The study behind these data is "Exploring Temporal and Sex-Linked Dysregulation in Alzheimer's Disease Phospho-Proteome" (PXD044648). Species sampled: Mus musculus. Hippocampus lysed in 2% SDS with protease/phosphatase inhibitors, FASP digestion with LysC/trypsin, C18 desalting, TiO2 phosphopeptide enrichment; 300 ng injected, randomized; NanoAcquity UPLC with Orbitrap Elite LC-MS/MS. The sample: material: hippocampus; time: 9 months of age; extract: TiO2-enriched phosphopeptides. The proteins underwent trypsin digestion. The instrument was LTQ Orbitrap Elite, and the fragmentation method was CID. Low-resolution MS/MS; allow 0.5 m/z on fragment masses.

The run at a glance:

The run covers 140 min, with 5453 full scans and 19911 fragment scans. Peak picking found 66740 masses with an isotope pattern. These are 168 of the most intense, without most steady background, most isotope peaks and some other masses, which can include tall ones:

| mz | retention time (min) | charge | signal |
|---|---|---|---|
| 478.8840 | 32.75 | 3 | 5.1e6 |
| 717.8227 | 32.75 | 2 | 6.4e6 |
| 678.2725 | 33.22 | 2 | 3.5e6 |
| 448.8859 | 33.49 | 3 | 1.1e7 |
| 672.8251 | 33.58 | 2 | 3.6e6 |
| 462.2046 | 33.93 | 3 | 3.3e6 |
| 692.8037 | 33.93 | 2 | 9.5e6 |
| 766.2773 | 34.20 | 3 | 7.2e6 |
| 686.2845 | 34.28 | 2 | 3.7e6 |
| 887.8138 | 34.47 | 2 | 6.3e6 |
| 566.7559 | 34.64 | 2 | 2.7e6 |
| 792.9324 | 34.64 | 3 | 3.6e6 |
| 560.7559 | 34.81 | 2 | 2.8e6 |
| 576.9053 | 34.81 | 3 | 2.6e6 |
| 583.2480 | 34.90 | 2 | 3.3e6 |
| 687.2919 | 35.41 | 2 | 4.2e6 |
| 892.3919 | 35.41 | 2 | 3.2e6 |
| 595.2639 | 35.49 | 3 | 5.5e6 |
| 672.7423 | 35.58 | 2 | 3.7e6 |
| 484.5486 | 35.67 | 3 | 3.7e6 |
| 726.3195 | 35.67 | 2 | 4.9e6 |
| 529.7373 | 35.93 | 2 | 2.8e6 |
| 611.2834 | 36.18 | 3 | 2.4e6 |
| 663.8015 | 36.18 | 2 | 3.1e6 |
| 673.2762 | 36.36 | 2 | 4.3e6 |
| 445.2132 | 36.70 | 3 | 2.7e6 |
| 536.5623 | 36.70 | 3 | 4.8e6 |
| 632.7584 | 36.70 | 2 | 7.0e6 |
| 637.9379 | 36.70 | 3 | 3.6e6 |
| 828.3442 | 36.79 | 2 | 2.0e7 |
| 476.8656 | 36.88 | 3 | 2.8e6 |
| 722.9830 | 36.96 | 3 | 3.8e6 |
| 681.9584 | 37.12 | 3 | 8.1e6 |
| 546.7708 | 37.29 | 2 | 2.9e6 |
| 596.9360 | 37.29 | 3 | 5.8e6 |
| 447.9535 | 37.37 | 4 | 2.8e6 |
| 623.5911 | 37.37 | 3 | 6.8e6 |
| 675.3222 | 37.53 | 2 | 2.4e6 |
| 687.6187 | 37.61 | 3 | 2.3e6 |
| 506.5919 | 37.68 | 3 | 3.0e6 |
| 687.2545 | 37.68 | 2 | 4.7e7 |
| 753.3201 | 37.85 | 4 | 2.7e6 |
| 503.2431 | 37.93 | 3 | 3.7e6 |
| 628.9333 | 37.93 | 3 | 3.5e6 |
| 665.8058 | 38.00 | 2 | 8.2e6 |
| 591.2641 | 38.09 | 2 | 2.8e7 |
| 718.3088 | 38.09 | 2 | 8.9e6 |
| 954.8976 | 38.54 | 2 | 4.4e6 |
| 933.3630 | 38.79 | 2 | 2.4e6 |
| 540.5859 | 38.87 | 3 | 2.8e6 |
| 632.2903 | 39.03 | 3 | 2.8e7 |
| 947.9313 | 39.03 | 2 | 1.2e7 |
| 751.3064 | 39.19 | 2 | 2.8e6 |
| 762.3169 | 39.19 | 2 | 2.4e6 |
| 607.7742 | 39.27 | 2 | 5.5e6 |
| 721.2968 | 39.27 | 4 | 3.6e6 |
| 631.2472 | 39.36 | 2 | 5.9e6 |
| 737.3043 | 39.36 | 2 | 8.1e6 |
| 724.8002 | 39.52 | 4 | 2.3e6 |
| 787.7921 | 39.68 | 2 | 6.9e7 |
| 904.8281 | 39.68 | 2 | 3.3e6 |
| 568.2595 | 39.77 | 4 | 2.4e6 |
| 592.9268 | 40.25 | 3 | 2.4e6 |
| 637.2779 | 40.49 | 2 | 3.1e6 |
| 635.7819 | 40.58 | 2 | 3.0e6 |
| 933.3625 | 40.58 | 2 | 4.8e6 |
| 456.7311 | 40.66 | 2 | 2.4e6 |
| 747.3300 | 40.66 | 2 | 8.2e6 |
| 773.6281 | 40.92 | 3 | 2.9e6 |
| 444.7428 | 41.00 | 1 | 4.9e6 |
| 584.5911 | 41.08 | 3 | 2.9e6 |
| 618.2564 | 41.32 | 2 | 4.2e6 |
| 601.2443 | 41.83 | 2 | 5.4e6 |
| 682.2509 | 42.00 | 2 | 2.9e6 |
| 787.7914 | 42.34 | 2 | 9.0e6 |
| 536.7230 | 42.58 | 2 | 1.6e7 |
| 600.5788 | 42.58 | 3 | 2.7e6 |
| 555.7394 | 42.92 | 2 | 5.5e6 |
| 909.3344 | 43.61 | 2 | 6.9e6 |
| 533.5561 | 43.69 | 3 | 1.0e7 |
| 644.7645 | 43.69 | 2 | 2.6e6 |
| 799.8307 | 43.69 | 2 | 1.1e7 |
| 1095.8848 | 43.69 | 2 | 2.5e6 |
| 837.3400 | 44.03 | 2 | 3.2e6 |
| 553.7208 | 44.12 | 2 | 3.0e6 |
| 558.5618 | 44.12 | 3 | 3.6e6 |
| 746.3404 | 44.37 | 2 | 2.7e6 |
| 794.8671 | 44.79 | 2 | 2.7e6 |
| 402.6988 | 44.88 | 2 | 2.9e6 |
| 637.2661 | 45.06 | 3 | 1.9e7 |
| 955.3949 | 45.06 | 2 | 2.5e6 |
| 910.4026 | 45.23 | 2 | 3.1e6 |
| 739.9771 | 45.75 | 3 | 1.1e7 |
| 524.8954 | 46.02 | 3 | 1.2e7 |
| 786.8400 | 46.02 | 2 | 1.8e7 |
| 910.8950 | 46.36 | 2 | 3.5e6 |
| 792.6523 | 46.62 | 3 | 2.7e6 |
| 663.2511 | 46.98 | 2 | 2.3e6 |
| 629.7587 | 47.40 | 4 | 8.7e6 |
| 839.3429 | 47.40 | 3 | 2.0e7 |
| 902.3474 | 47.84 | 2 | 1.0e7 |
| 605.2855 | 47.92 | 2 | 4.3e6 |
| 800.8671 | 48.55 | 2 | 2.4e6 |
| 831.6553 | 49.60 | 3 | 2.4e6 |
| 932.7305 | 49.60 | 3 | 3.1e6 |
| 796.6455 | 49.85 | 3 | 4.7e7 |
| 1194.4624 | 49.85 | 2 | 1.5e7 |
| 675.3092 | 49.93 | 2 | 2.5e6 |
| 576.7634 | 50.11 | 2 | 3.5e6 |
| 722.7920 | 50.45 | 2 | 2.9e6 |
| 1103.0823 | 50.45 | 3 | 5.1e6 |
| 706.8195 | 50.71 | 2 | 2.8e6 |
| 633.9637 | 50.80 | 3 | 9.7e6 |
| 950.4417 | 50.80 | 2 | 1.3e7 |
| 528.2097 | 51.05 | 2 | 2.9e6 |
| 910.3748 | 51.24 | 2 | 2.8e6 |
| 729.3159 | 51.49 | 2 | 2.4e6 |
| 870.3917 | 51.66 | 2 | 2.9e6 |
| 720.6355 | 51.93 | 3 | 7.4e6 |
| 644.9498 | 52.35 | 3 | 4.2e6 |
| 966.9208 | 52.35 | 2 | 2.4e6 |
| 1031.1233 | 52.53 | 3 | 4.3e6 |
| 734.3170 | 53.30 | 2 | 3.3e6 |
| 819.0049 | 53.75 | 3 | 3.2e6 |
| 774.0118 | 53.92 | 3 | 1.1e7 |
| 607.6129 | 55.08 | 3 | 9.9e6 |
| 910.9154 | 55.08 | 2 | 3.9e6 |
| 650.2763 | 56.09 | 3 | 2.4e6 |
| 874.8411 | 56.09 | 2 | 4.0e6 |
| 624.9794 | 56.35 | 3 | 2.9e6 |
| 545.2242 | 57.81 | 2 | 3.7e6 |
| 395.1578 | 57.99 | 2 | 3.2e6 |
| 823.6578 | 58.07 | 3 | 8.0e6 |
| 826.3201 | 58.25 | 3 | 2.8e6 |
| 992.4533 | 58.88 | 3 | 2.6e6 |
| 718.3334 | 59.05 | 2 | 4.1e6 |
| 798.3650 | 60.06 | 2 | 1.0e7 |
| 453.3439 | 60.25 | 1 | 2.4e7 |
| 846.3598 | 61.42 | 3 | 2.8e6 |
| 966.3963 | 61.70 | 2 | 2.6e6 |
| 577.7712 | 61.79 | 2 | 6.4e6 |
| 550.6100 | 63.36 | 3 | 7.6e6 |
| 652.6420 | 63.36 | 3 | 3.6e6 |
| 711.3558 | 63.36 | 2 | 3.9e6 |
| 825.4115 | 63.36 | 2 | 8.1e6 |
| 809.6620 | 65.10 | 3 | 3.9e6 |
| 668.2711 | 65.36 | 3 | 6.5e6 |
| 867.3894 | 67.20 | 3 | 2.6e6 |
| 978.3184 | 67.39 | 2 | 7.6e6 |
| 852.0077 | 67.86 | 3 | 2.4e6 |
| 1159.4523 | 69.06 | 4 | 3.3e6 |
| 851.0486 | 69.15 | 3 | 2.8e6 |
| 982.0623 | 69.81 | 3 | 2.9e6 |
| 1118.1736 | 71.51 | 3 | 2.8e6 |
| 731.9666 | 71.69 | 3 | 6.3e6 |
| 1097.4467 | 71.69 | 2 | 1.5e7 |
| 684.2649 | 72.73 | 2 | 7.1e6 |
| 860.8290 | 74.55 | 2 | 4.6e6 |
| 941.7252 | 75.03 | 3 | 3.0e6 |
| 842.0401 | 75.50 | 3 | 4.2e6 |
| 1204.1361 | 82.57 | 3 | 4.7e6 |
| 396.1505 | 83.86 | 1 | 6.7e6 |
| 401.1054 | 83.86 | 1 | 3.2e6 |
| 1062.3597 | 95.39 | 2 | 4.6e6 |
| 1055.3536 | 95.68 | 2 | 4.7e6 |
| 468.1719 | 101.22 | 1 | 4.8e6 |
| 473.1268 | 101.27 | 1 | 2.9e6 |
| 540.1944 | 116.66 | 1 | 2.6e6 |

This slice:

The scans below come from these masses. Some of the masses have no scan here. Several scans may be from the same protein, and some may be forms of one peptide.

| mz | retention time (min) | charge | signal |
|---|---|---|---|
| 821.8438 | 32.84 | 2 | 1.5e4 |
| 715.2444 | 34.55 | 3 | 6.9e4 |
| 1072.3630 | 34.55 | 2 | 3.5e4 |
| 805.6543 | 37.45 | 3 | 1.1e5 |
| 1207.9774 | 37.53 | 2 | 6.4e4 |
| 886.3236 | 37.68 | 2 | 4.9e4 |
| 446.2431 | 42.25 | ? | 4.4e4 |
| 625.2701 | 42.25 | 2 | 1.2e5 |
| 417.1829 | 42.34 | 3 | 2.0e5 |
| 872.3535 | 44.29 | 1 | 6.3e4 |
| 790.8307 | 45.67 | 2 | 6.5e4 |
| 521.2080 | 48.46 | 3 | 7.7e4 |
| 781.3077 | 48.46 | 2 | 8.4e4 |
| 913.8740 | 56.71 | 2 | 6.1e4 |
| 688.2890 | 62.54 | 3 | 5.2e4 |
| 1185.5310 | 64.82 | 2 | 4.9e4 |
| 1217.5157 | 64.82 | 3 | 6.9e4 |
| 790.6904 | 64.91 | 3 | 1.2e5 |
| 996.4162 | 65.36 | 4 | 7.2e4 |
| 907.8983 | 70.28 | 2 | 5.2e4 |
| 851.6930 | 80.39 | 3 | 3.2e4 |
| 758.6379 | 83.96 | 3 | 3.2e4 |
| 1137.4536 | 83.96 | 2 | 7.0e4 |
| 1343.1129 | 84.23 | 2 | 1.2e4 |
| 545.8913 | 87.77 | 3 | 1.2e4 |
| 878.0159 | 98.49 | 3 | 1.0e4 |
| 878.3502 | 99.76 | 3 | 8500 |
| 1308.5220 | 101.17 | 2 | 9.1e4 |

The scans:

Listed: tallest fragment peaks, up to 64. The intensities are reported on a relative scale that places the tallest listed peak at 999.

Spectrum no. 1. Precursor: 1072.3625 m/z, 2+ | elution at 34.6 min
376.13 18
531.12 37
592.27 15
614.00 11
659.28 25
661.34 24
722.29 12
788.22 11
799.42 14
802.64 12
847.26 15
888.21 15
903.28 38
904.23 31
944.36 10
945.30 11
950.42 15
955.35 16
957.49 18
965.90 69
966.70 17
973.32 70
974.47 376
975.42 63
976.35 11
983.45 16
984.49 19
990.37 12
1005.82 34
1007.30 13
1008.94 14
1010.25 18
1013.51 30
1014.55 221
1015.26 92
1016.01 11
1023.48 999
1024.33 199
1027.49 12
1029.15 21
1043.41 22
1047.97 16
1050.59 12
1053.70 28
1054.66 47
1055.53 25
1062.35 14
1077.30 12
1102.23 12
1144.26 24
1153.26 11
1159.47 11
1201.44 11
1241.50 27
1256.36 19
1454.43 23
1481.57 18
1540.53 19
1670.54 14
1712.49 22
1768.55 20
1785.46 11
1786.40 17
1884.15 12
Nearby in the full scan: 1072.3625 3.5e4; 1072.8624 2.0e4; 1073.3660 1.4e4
Leading candidate: RC[Carbamidomethyl]DVQEDS[Phospho]EGS[Phospho]ETDDNK, good
What each peak is:
  376.13 y3
  592.27 y5
  888.21 y7
  1241.50 y10
  1712.49 y14
  531.12 b4
  659.28 b5
  903.28 b7
  1256.36 b10
  1768.55 b14
  847.26 y8-98
  976.35 y9-98
  1454.43 b12-98
  1670.54 b14-98
  1785.46 b15-98
  1023.48 precursor-98^2

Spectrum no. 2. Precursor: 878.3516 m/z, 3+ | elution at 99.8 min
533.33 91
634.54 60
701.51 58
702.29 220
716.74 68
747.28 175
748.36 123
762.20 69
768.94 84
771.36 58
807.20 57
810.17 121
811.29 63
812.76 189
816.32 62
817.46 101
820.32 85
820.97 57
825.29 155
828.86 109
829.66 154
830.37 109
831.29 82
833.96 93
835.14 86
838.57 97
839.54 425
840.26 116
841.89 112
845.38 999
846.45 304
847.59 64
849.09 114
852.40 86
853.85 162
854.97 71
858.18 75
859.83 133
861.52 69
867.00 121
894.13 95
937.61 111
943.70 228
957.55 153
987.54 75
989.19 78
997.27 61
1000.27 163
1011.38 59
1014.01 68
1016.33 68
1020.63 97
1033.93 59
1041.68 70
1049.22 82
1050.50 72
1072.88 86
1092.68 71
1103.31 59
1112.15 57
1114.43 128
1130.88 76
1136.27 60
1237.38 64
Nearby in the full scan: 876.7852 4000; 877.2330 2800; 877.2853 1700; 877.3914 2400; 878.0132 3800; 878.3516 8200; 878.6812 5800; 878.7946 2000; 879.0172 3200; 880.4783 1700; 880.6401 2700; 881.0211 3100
Leading candidate: YVEDT[Phospho]DGSS[Phospho]PEDLM[Oxidation]AVLTGAEEK selected as M+1, tentative; YVEDTDGS[Phospho]S[Phospho]PEDLM[Oxidation]AVLTGAEEK selected as M+1, speculative; YVEDT[Phospho]DGS[Phospho]SPEDLM[Oxidation]AVLTGAEEK selected as M+1, speculative
The peaks do not settle the modification site.
What each peak is under the best match:
  533.33 y5
  747.28 y7
  858.18 b14^2
  943.70 b16^2
  1000.27 b17^2
  1050.50 b18^2
  762.20 b7-98
  1016.33 b9-98
  894.13 b15^2 or b16-98^2
  1114.43 b20^2 or b9
  845.38 precursor-98^3

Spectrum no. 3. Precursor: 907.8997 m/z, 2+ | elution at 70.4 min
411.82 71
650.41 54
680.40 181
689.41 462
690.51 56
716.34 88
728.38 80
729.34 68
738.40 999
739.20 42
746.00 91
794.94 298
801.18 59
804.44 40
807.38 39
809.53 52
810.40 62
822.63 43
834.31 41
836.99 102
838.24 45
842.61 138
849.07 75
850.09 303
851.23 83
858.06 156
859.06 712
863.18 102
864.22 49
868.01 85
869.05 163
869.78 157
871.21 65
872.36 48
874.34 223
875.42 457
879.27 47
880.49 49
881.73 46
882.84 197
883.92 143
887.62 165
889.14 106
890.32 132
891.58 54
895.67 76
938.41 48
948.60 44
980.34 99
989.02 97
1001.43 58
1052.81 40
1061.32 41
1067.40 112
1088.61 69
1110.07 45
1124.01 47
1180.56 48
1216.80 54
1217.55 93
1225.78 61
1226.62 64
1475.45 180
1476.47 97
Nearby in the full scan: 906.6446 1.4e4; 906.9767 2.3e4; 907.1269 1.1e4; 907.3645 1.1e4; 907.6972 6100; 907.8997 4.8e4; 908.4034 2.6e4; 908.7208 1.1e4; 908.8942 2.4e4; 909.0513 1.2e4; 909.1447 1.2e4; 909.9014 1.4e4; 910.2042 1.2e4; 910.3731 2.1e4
Leading candidate: LLLPGSS[Phospho]PSS[Phospho]PEDEVK, tentative; LLLPGS[Phospho]SPSS[Phospho]PEDEVK, speculative; LLLPGSS[Phospho]PS[Phospho]SPEDEVK, speculative
The peaks do not settle the modification site.
What each peak is under the best match:
  716.34 y6
  1067.40 y9
  1475.45 y13
  738.40 y13^2
  794.94 y14^2
  1217.55 y10-17
  689.41 y13-98^2
  746.00 y14-98^2
  650.41 b7-98
  834.31 b9-98
  1001.43 b10-98
  859.06 precursor-98^2
  1476.47 y13+i

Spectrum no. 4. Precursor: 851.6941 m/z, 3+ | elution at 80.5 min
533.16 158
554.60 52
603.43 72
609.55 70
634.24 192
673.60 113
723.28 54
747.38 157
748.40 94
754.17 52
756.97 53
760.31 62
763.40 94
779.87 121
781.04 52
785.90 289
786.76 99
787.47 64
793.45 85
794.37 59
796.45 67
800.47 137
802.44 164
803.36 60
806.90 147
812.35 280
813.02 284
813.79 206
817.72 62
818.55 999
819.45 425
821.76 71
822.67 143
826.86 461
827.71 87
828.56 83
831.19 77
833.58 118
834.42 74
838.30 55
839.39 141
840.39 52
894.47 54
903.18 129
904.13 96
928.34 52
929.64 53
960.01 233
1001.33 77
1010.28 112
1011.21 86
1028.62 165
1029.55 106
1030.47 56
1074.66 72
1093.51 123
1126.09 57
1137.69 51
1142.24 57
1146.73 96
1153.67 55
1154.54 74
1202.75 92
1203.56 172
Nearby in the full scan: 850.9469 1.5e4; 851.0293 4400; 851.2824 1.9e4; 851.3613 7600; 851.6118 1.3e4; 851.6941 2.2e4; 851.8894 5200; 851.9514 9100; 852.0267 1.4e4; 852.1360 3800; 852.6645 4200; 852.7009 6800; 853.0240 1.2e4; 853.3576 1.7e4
Leading candidate: YVEDTDGSS[Phospho]PEDLM[Oxidation]AVLTGAEEK selected as M+1, fair; YVEDTDGS[Phospho]SPEDLM[Oxidation]AVLTGAEEK selected as M+1, speculative
The peaks do not settle the modification site.
What each peak is under the best match:
  533.16 y5
  634.24 y6
  747.38 y7
  723.28 b6
  903.18 b16^2
  960.01 b17^2
  1010.28 b18^2
  1203.56 b22^2
  1154.54 b22-98^2
  748.40 y7+i

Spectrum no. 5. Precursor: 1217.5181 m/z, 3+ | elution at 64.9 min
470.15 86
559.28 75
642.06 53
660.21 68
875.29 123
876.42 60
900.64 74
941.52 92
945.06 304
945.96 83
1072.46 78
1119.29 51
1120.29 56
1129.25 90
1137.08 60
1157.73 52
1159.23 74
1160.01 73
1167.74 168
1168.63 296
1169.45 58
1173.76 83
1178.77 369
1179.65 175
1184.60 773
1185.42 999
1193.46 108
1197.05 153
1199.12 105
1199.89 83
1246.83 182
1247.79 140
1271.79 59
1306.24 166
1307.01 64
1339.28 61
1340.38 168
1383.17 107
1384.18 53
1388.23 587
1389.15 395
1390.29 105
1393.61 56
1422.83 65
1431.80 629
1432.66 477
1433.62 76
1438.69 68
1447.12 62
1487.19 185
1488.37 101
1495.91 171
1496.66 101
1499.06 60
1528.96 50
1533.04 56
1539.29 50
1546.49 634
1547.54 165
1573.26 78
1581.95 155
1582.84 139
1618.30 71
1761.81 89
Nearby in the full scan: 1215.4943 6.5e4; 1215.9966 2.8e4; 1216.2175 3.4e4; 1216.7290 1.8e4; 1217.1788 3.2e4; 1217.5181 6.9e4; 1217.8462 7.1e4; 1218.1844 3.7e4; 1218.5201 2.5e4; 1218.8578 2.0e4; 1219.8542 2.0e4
Leading candidate: AESSAATQS[Phospho]PSVSSSSSGAEPSALGGGGGS[Phospho]PGAC[Carbamidomethyl]PALGAK selected as M+1, speculative; AESS[Phospho]AATQSPSVSSSSSGAEPSALGGGGGS[Phospho]PGAC[Carbamidomethyl]PALGAK selected as M+1, speculative; AES[Phospho]SAATQSPSVSSSSSGAEPSALGGGGGS[Phospho]PGAC[Carbamidomethyl]PALGAK selected as M+1, speculative; AESSAAT[Phospho]QSPSVSSSSSGAEPSALGGGGGS[Phospho]PGAC[Carbamidomethyl]PALGAK selected as M+1, speculative
The peaks do not settle the modification site.
What each peak is under the best match:
  941.52 y10
  1393.61 y16
  1761.81 y20
  945.06 b20^2
  1072.46 b23^2
  1129.25 b24^2
  1157.73 b25^2
  1431.80 b32^2
  1178.77 y28-98^2
  1137.08 b26-98^2
  1306.24 b30-98^2
  1383.17 b32-98^2
  1184.60 precursor-98^3

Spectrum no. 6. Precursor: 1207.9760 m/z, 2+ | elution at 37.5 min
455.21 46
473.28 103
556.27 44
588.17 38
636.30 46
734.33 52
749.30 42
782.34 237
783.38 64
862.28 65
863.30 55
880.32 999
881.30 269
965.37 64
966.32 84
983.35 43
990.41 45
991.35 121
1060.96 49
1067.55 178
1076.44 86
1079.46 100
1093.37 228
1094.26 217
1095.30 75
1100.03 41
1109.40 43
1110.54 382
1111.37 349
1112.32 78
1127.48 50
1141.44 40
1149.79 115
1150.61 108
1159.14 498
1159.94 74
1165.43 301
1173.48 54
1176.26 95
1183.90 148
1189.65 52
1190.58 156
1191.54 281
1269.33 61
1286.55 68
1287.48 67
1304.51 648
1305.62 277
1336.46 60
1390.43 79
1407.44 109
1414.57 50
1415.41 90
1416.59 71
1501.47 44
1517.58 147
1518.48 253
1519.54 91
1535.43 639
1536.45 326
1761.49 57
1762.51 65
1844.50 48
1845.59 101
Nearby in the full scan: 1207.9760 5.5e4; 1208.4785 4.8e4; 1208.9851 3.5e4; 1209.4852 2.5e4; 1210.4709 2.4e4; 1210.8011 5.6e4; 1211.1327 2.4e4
Leading candidate: SEM[Oxidation]C[Carbamidomethyl]ENSEQPQAQPET[Phospho]PTQK, good; SEM[Oxidation]C[Carbamidomethyl]ENSEQPQAQPETPT[Phospho]QK, speculative
The peaks do not settle the modification site.
What each peak is under the best match:
  473.28 y4
  880.32 y7
  1079.46 y9
  1304.51 y11
  1100.03 y18^2
  983.35 b8
  1336.46 b11
  1407.44 b12
  1535.43 b13
  1761.49 b15
  455.21 y4-18
  556.27 y5-98
  636.30 y5-18
  782.34 y7-98
  862.28 y7-18
  990.41 y8-18
  991.35 y8-17
  1109.40 y10-98
  1286.55 y11-18
  1414.57 y12-18
  749.30 b6-18
  965.37 b8-18
  966.32 b8-17
  1093.37 b9-18
  1390.43 b12-17
  1517.58 b13-18
  1518.48 b13-17
  1159.14 precursor-98^2
  881.30 y7+i
  1305.62 y11+i
  1519.54 b13-17+i
  1536.45 b13+i
  1762.51 b15+i

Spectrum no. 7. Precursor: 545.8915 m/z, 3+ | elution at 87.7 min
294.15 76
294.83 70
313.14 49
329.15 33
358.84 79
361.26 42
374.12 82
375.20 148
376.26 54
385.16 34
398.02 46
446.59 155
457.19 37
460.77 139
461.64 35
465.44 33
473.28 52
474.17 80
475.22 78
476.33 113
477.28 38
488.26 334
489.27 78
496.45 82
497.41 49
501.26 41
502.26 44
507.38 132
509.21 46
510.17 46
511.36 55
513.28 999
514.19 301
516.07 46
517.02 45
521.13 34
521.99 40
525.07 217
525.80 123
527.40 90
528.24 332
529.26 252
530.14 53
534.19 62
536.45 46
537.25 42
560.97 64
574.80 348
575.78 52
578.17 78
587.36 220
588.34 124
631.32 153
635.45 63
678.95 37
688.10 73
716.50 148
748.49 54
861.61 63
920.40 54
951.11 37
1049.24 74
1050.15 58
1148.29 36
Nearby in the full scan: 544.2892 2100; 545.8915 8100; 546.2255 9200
Leading candidate: DS[Phospho]PES[Phospho]PFEVIIDK, firm
What each peak is:
  375.20 y3
  488.26 y4
  587.36 y5
  716.50 y6
  358.84 y6^2
  509.21 b4
  920.40 b7
  460.77 b7^2
  1049.24 b8
  525.07 b8^2
  1148.29 b9
  574.80 b9^2
  631.32 b10^2
  578.17 b5-98
  476.33 b8-98^2
  513.28 precursor-98^3
  376.26 y3+i
  489.27 y4+i
  1050.15 b8+i

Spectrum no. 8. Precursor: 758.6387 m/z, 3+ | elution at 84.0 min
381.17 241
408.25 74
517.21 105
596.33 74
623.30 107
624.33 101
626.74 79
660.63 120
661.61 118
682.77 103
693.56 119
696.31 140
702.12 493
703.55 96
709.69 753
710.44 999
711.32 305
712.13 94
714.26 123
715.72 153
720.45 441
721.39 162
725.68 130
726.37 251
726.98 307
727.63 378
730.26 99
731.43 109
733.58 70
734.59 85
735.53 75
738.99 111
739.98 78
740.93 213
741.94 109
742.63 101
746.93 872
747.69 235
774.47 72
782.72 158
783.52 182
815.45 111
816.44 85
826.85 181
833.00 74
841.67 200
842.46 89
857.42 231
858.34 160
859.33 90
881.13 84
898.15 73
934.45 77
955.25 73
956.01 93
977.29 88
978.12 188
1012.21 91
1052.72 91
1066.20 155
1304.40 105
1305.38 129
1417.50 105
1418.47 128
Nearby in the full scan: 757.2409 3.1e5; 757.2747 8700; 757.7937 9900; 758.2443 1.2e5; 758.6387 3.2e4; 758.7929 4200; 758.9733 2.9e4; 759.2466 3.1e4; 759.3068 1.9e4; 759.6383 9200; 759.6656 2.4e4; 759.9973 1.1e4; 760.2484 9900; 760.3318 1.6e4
Leading candidate: GLFS[Phospho]DEEDSEDLFSSQSSSK, good
What each peak is:
  408.25 y4
  623.30 y6
  710.44 y7
  857.42 y8
  1052.72 y18^2
  1304.40 b11
  1417.50 b12
  709.69 b12^2
  782.72 b13^2
  977.29 b17^2
  955.25 b8-18
  660.63 b12-98^2
  726.37 precursor-98^3
  711.32 y7+i

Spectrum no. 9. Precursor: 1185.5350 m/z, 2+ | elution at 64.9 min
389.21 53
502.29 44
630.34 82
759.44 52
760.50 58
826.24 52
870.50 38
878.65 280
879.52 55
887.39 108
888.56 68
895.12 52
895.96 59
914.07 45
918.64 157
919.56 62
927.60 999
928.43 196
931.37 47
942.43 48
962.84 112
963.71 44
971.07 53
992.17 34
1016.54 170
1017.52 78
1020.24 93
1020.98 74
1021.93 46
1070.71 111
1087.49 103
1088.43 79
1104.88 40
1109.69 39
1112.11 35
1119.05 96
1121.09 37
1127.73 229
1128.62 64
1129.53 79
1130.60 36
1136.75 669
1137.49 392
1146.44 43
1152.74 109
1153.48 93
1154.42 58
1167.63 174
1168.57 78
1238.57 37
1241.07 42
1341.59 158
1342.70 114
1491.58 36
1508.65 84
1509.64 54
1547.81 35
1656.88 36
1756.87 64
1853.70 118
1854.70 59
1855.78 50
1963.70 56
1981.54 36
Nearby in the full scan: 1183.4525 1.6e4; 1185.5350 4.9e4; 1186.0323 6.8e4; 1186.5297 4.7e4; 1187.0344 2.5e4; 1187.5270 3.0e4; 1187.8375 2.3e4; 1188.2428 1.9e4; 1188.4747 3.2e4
Leading candidate: ETTGGAPTM[Oxidation]S[Phospho]PDLEQEQLTIR, firm
What each peak is:
  389.21 y3
  502.29 y4
  630.34 y5
  759.44 y6
  887.39 y7
  1016.54 y8
  1129.53 y9
  1341.59 y11
  1508.65 y12
  1853.70 y15
  927.60 y15^2
  962.84 y16^2
  1020.24 y18^2
  1070.71 y19^2
  1121.09 y20^2
  1491.58 y12-17
  914.07 y16-98^2
  942.43 y17-98^2
  971.07 y18-98^2
  931.37 b10-98
  1963.70 b18-18
  878.65 y15-98^2 or y14^2
  1136.75 precursor-98^2
  888.56 y7+i
  1017.52 y8+i
  1130.60 y9+i
  1342.70 y11+i
  1509.64 y12+i
  1854.70 y15+i

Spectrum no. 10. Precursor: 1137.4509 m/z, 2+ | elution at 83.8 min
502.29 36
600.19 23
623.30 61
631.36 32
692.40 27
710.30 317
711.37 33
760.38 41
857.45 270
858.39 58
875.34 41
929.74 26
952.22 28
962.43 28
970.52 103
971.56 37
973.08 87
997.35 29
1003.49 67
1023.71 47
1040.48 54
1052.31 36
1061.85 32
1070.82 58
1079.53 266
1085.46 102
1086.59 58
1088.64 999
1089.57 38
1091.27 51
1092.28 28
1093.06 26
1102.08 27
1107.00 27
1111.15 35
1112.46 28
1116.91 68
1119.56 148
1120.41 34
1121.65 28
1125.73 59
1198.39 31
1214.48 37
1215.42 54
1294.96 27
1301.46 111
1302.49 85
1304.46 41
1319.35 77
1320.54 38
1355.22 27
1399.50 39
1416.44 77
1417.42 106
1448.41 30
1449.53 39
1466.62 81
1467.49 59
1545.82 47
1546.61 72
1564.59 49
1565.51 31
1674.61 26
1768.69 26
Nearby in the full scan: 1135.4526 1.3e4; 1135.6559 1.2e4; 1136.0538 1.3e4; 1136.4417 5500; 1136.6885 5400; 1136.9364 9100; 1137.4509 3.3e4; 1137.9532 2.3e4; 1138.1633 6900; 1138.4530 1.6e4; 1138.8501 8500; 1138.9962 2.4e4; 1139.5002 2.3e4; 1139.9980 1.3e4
The same neutral mass as scan 8, in a different charge state and at about the same time. The peaks in common include scan 8's b11, b12, y6, y7 and y8.
Leading candidate: GLFS[Phospho]DEEDSEDLFSSQSSSK, firm
What each peak is:
  623.30 y6
  710.30 y7
  857.45 y8
  970.52 y9
  1085.46 y10
  1214.48 y11
  1301.46 y12
  1416.44 y13
  1674.61 y15
  600.19 b5
  973.08 b8
  1304.46 b11
  1417.42 b12
  1564.59 b13
  692.40 y7-18
  1003.49 y18-98^2
  502.29 b5-98
  631.36 b6-98
  760.38 b7-98
  875.34 b8-98
  962.43 b9-98
  1091.27 b10-98
  1319.35 b12-98
  1466.62 b13-98
  1546.61 b13-18
  1768.69 b16-98
  1088.64 precursor-98^2
  971.56 y9+i
  1086.59 y10+i
  1092.28 b10-98+i
  1302.49 y12+i
  1320.54 b12-98+i
  1467.49 b13-98+i
  1565.51 b13+i

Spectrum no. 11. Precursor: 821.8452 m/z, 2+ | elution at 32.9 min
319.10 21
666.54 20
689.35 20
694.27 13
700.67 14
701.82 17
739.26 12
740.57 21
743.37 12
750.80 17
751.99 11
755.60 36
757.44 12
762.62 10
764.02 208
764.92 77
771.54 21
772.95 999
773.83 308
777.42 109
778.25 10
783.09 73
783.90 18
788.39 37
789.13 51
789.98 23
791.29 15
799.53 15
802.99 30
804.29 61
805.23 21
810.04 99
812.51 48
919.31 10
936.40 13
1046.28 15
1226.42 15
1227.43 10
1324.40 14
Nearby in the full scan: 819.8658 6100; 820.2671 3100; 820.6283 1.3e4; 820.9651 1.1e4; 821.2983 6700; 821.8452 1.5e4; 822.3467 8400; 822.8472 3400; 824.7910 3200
Leading candidate: SGS[Phospho]REQAGTPASDGSR, fair; S[Phospho]GSREQAGTPASDGSR, speculative; SGSREQAGT[Phospho]PASDGSR, speculative
The peaks do not settle the modification site.
What each peak is under the best match:
  319.10 y3
  1226.42 b13-98
  772.95 precursor-98^2
  1227.43 b13-98+i

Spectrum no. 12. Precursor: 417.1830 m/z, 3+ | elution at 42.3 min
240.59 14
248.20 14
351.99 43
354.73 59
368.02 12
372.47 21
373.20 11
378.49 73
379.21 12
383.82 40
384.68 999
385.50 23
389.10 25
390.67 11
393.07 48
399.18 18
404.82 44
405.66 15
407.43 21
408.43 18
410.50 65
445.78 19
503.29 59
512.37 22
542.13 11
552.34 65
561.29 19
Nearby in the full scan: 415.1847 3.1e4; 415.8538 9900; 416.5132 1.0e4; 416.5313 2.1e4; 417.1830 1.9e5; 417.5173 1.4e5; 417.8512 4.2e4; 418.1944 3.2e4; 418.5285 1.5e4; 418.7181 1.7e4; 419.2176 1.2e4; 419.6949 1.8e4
Leading candidate: RRS[Phospho]LDS[Phospho]LDK, good; RRS[Phospho]LDS[Phospho]IDK, speculative
The sequence fits with Ile and with Leu.
What each peak is under the best match:
  354.73 b5^2
  552.34 b8^2
  389.10 b6-98^2
  503.29 b8-98^2
  384.68 precursor-98^3

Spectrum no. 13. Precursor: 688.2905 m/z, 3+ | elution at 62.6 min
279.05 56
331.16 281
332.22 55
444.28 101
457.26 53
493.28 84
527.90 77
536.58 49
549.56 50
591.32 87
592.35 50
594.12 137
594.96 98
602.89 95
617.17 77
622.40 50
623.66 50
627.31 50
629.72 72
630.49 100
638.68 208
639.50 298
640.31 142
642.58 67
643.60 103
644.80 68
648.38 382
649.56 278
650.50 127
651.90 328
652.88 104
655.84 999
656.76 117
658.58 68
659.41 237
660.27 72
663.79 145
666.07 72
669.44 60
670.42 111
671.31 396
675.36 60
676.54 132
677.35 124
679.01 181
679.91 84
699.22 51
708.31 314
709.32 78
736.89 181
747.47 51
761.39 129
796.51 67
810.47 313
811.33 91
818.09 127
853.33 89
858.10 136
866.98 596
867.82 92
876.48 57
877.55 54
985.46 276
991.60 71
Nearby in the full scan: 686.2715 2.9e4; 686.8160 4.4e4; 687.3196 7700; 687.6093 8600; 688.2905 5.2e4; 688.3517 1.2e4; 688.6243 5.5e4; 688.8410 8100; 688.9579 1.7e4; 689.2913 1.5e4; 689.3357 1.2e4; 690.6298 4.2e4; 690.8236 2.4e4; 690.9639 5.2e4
Leading candidate: RVHS[Phospho]DS[Phospho]ETDDIGFIPSK, tentative; RVHSDS[Phospho]ET[Phospho]DDIGFIPSK, speculative; RVHS[Phospho]DSET[Phospho]DDIGFIPSK, speculative
The peaks do not settle the modification site.
What each peak is under the best match:
  331.16 y3
  444.28 y4
  591.32 y5
  648.38 y6
  761.39 y7
  876.48 y8
  991.60 y9
  675.36 b5
  536.58 b8^2
  594.12 b9^2
  651.90 b10^2
  708.31 b11^2
  736.89 b12^2
  810.47 b13^2
  866.98 b14^2
  659.41 b11-98^2
  818.09 b14-98^2
  602.89 b10-98^2 or y11-17^2
  655.84 precursor-98^3

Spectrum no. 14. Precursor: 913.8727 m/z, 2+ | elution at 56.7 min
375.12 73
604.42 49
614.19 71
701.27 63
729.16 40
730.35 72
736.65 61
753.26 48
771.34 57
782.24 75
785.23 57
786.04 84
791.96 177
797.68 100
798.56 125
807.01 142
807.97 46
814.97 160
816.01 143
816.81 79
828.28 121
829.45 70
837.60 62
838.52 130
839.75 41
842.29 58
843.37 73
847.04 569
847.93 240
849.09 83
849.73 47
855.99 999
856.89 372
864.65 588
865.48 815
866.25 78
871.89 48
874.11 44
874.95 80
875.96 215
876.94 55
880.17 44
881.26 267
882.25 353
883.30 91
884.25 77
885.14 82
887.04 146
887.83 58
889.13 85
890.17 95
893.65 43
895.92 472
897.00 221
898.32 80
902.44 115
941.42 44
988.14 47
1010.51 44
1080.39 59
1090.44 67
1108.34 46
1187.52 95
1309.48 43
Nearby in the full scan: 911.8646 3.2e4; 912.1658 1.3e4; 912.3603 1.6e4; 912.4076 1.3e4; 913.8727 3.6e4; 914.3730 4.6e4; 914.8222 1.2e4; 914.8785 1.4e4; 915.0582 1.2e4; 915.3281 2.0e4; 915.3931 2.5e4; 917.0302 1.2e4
Leading candidate: EQLM[Oxidation]NSS[Phospho]LGS[Phospho]GTASLR, fair; EQLM[Oxidation]NSS[Phospho]LGSGT[Phospho]ASLR, speculative; EQLM[Oxidation]NSS[Phospho]LGSGTAS[Phospho]LR, speculative; EQLM[Oxidation]NS[Phospho]SLGS[Phospho]GTASLR, speculative
The peaks do not settle the modification site.
What each peak is under the best match:
  375.12 y3
  771.34 y7
  828.28 y8
  941.42 y9
  1108.34 y10
  1309.48 y12
  753.26 y7-18
  730.35 y8-98
  843.37 y9-98
  1010.51 y10-98
  1090.44 y10-18
  614.19 b5-18
  701.27 b6-18
  864.65 precursor-98^2
  829.45 y8+i

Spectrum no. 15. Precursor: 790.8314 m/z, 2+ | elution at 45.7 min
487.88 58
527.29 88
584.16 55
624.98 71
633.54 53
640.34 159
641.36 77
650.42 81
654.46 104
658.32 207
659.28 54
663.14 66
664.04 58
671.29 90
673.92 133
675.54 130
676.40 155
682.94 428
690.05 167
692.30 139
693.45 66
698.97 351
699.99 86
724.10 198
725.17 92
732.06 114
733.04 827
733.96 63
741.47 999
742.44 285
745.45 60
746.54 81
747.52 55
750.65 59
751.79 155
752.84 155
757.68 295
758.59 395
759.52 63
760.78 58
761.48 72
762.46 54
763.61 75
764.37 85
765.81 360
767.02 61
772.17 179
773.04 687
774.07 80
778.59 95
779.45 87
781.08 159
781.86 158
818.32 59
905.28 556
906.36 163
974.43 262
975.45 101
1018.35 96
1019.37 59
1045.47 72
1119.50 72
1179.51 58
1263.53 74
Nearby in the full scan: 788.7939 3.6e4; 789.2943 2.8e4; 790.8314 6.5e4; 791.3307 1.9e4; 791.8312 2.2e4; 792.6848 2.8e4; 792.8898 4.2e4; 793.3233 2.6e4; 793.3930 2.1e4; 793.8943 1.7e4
Leading candidate: SETGSTISM[Oxidation]SS[Phospho]LER, fair; SETGSTISM[Oxidation]S[Phospho]SLER, speculative
The peaks do not settle the modification site.
What each peak is under the best match:
  584.16 y4
  671.29 y5
  818.32 y6
  905.28 y7
  1018.35 y8
  1119.50 y9
  1263.53 y11
  682.94 y12^2
  676.40 b7
  658.32 b7-18
  745.45 b8-18
  1179.51 b12-98
  741.47 precursor-98^2
  659.28 b7-18+i
  906.36 y7+i
  1019.37 y8+i

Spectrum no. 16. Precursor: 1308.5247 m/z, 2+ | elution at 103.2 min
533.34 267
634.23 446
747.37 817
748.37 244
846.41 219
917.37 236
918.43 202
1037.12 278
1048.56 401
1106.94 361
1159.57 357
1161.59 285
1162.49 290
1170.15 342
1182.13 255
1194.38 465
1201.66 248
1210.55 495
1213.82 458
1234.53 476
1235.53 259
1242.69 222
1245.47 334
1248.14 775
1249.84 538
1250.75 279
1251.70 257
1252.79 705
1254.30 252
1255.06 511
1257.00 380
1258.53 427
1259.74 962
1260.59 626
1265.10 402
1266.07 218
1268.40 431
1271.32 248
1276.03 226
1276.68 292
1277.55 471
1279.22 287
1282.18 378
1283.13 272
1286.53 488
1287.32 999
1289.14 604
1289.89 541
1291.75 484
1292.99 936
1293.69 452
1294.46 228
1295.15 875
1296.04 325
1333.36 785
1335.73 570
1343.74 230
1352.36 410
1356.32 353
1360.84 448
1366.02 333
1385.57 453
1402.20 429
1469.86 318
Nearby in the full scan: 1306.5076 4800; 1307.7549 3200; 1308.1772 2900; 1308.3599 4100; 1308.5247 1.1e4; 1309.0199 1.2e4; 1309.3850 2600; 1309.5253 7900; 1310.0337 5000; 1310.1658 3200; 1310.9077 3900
Leading candidate: YVEDTDGS[Phospho]S[Phospho]PEDLMAVLTGAEEK, fair; YVEDT[Phospho]DGSS[Phospho]PEDLMAVLTGAEEK, speculative; YVEDT[Phospho]DGS[Phospho]SPEDLMAVLTGAEEK, speculative
The peaks do not settle the modification site.
What each peak is under the best match:
  533.34 y5
  634.23 y6
  747.37 y7
  846.41 y8
  917.37 y9
  1048.56 y10
  1161.59 y11
  1276.68 y12
  1259.74 precursor-98^2
  748.37 y7+i

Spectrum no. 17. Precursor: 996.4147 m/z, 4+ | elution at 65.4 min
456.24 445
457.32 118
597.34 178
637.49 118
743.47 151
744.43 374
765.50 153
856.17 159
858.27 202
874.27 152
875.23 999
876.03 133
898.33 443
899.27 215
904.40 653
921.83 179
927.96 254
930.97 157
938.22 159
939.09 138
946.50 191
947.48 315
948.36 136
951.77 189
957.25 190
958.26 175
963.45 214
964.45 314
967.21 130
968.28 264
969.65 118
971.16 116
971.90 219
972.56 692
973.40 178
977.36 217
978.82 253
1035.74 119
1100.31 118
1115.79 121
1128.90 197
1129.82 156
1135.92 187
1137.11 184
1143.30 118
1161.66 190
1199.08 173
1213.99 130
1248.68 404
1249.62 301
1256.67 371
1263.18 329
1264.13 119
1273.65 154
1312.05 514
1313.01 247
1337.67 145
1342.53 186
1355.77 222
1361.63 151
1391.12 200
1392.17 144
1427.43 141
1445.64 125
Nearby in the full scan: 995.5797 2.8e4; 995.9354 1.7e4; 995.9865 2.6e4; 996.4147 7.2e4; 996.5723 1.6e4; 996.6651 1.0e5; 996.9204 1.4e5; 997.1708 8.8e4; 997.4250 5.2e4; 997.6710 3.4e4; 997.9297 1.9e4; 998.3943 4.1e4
Leading candidate: VVETQWDVSSAASPES[Phospho]PEEC[Carbamidomethyl]ARPEEPAS[Phospho]PEDPPSR, good
What each peak is:
  456.24 y4
  964.45 y8
  1115.79 y19^2
  1199.08 y20^2
  1312.05 y22^2
  875.23 y22^3
  1355.77 y23^2
  904.40 y23^3
  1391.12 y24^2
  927.96 y24^3
  743.47 b6
  858.27 b7
  1273.65 b12
  1248.68 b22^2
  1361.63 b24^2
  1161.66 b21-18^2
  744.43 y13^2 or y19^3
  1263.18 y22-98^2 or y21^2
  1342.53 b13-18 or y24-98^2
  457.32 y4+i

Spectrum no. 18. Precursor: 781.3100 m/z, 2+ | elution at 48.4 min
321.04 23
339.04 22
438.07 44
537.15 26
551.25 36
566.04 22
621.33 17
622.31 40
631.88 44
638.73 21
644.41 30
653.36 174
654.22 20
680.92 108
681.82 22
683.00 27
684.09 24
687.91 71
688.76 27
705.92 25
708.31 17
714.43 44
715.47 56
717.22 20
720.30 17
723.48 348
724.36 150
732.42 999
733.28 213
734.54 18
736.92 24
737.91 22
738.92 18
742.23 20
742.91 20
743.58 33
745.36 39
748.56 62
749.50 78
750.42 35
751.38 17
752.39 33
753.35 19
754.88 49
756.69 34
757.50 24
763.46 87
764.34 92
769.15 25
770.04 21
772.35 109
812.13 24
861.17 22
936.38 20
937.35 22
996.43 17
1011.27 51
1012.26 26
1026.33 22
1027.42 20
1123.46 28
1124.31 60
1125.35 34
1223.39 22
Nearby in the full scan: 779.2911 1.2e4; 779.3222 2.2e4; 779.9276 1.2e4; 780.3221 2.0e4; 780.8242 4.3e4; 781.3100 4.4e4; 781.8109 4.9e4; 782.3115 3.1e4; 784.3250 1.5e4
Leading candidate: SNHVLAQMDHGDS[Phospho]A, firm
What each peak is:
  566.04 y5
  812.13 y7
  1011.27 y9
  1124.31 y10
  1223.39 y11
  680.92 y12^2
  339.04 b3
  438.07 b4
  551.25 b5
  622.31 b6
  996.43 b9
  653.36 b12^2
  1026.33 y10-98
  321.04 b3-18
  732.42 precursor-98^2
  772.35 precursor-18^2
  1012.26 y9+i

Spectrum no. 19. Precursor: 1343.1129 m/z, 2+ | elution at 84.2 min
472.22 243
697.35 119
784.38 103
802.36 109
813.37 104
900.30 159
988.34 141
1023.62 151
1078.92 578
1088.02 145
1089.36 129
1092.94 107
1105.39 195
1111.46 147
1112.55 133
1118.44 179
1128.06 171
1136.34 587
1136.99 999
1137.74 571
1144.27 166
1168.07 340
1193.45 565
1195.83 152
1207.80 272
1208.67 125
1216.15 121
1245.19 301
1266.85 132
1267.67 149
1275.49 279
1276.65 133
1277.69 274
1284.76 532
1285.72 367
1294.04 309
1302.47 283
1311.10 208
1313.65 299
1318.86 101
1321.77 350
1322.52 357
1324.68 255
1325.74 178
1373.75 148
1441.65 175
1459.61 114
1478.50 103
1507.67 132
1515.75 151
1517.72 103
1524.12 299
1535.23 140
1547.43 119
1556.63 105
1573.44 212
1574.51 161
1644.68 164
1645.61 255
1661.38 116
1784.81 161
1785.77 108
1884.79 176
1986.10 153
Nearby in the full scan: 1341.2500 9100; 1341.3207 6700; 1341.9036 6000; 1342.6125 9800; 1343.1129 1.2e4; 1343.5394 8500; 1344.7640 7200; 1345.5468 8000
Leading candidate: EGLLPASDQEAGGPSDIFSSSS[Phospho]PLDK selected as M+1, tentative; EGLLPASDQEAGGPSDIFSS[Phospho]SSPLDK selected as M+1, speculative; EGLLPASDQEAGGPSDIFSSS[Phospho]SPLDK selected as M+1, speculative; EGLLPASDQEAGGPSDIFS[Phospho]SSSPLDK selected as M+1, speculative
The peaks do not settle the modification site.
What each peak is under the best match:
  472.22 y4
  813.37 y7
  900.30 y8
  1275.49 y11
  1459.61 y13
  1644.68 y16
  1088.02 y21^2
  1136.34 y22^2
  1193.45 y23^2
  1111.46 b11
  1322.52 b14
  1784.81 b18
  802.36 y8-98
  1556.63 y15-17
  1884.79 y18-17
  1078.92 y21-18^2
  1294.04 precursor-98^2
  1276.65 y11+i
  1785.77 b18+i

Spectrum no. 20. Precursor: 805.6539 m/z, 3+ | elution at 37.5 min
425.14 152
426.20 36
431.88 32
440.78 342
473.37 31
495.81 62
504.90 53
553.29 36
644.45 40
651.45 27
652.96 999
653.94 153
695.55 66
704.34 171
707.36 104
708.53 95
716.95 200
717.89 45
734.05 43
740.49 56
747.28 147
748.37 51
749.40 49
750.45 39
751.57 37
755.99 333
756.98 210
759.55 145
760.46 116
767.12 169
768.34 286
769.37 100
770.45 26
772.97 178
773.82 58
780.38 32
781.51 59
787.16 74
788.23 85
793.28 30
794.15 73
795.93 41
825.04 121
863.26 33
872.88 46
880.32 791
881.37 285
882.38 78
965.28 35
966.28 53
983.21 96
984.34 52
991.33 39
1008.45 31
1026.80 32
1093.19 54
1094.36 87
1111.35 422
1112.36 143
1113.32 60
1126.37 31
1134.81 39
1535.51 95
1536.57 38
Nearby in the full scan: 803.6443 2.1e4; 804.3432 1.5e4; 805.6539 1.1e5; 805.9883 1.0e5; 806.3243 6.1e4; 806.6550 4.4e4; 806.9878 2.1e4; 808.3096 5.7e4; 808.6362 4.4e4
The same neutral mass as scan 6, at another charge and at about the same time. Recurring here: scan 6's b8, b13 and y7.
Leading candidate: SEM[Oxidation]C[Carbamidomethyl]ENSEQPQAQPET[Phospho]PTQK, fair; SEM[Oxidation]C[Carbamidomethyl]ENSEQPQAQPETPT[Phospho]QK, speculative
The peaks do not settle the modification site.
What each peak is under the best match:
  880.32 y7
  440.78 y7^2
  1008.45 y8
  652.96 y11^2
  716.95 y12^2
  781.51 y13^2
  825.04 y14^2
  767.12 b6
  983.21 b8
  1111.35 b9
  704.34 b12^2
  1535.51 b13
  768.34 b13^2
  1134.81 b19^2
  863.26 y7-17
  991.33 y8-17
  965.28 b8-18
  966.28 b8-17
  1093.19 b9-18
  984.34 b8+i
  1112.36 b9+i
  1536.57 b13+i

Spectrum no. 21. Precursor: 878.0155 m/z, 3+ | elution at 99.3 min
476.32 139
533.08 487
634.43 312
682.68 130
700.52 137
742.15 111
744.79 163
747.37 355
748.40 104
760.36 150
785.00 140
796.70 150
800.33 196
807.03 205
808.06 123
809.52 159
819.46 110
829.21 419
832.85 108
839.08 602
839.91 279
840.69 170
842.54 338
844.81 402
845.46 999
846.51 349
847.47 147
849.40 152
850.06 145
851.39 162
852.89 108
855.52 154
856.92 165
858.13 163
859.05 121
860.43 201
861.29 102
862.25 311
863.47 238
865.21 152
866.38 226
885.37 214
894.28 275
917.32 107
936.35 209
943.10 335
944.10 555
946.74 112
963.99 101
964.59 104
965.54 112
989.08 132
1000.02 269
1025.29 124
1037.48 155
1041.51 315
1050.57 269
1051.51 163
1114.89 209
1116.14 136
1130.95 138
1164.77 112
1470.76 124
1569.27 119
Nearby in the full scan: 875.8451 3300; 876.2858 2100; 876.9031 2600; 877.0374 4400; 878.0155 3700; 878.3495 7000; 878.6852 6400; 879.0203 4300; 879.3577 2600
Leading candidate: YVEDTDGS[Phospho]S[Phospho]PEDLM[Oxidation]AVLTGAEEK, tentative; YVEDT[Phospho]DGSS[Phospho]PEDLM[Oxidation]AVLTGAEEK, speculative
The peaks do not settle the modification site.
What each peak is under the best match:
  476.32 y4
  533.08 y5
  634.43 y6
  747.37 y7
  917.32 y9
  760.36 y14^2
  785.00 b13^2
  943.10 b16^2
  1000.02 b17^2
  1050.57 b18^2
  1114.89 b20^2
  963.99 y18-98^2
  809.52 b14-98^2
  844.81 b15-98^2
  1041.51 b18-18^2
  849.40 b8-98 or b14-18^2
  894.28 b16-98^2 or b15^2
  845.46 precursor-98^3
  748.40 y7+i

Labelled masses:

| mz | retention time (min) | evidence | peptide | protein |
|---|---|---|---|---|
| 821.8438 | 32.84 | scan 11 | SGS[Phospho]REQAGTPASDGSR (site uncertain) | Jmy |
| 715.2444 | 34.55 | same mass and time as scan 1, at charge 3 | RC[Carbamidomethyl]DVQEDS[Phospho]EGS[Phospho]ETDDNK | Baz1b |
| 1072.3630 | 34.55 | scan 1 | RC[Carbamidomethyl]DVQEDS[Phospho]EGS[Phospho]ETDDNK | Baz1b |
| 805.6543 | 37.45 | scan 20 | SEM[Oxidation]C[Carbamidomethyl]ENSEQPQAQPET[Phospho]PTQK (site uncertain) | Rtn3 |
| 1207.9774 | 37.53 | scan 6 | SEM[Oxidation]C[Carbamidomethyl]ENSEQPQAQPET[Phospho]PTQK (site uncertain) | Rtn3 |
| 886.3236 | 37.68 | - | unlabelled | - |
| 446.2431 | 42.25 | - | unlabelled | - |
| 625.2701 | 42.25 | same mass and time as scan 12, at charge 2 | RRS[Phospho]LDS[Phospho]LDK | Fry |
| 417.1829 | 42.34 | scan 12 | RRS[Phospho]LDS[Phospho]LDK | Fry |
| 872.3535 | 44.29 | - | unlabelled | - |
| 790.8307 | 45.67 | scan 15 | SETGSTISM[Oxidation]SS[Phospho]LER (site uncertain) | Adgrb3 |
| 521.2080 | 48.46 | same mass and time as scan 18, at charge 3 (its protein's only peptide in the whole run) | SNHVLAQMDHGDS[Phospho]A | Rasgrp1 (rests on one peptide) |
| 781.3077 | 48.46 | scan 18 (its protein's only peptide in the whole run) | SNHVLAQMDHGDS[Phospho]A | Rasgrp1 (rests on one peptide) |
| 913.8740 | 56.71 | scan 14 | EQLM[Oxidation]NSS[Phospho]LGS[Phospho]GTASLR (site uncertain) | Dlg4 |
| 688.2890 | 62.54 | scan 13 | RVHS[Phospho]DS[Phospho]ETDDIGFIPSK (site uncertain) | Dlg4 |
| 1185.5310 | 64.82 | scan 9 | ETTGGAPTM[Oxidation]S[Phospho]PDLEQEQLTIR | Rtn3 |
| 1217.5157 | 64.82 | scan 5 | AESSAATQS[Phospho]PSVSSSSSGAEPSALGGGGGS[Phospho]PGAC[Carbamidomethyl]PALGAK selected as M+1 (only a guess) | Rtn3, if the peptide is right |
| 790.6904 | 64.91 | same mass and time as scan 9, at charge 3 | ETTGGAPTM[Oxidation]S[Phospho]PDLEQEQLTIR | Rtn3 |
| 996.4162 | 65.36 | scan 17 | VVETQWDVSSAASPES[Phospho]PEEC[Carbamidomethyl]ARPEEPAS[Phospho]PEDPPSR | Kbtbd11 |
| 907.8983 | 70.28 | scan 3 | LLLPGSS[Phospho]PSS[Phospho]PEDEVK (site uncertain) | Fry |
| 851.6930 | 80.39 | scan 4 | YVEDTDGSS[Phospho]PEDLM[Oxidation]AVLTGAEEK selected as M+1 (site uncertain) | Rtn3 |
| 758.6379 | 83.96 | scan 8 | GLFS[Phospho]DEEDSEDLFSSQSSSK | Washc2 |
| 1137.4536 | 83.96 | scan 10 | GLFS[Phospho]DEEDSEDLFSSQSSSK | Washc2 |
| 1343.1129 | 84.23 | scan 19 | EGLLPASDQEAGGPSDIFSSSS[Phospho]PLDK selected as M+1 (site uncertain) | Washc2 |
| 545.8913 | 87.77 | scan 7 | DS[Phospho]PES[Phospho]PFEVIIDK | Rtn3 |
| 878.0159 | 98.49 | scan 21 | YVEDTDGS[Phospho]S[Phospho]PEDLM[Oxidation]AVLTGAEEK (site uncertain) | Rtn3 |
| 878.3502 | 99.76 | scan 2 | YVEDT[Phospho]DGSS[Phospho]PEDLM[Oxidation]AVLTGAEEK selected as M+1 (site uncertain) | Rtn3 |
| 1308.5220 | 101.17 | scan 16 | YVEDTDGS[Phospho]S[Phospho]PEDLMAVLTGAEEK (site uncertain) | Rtn3 |

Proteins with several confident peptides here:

- Scans 2, 4, 6, 7, 9, 16, 20 and 21: 4 peptides of Reticulon-3 (Rtn3, Q9ES97). These scans cover residues 229-241, 509-528, 589-611 and 664-684 of its 964 residues. Scan 5 may belong here too.
- Scans 3 and 12: 2 peptides of Protein furry homolog (Fry, E9Q8I9). These scans cover residues 1374-1389 and 2493-2501 of its 3020 residues.
- Scans 8, 10 and 19: 2 peptides of WASH complex subunit 2 (Washc2, Q6PGL7). These scans cover residues 530-549 and 762-787 of its 1334 residues.
- Scans 13 and 14: 2 peptides of Disks large homolog 4 (Dlg4, Q62108). These scans cover residues 409-424 and 475-491 of its 724 residues.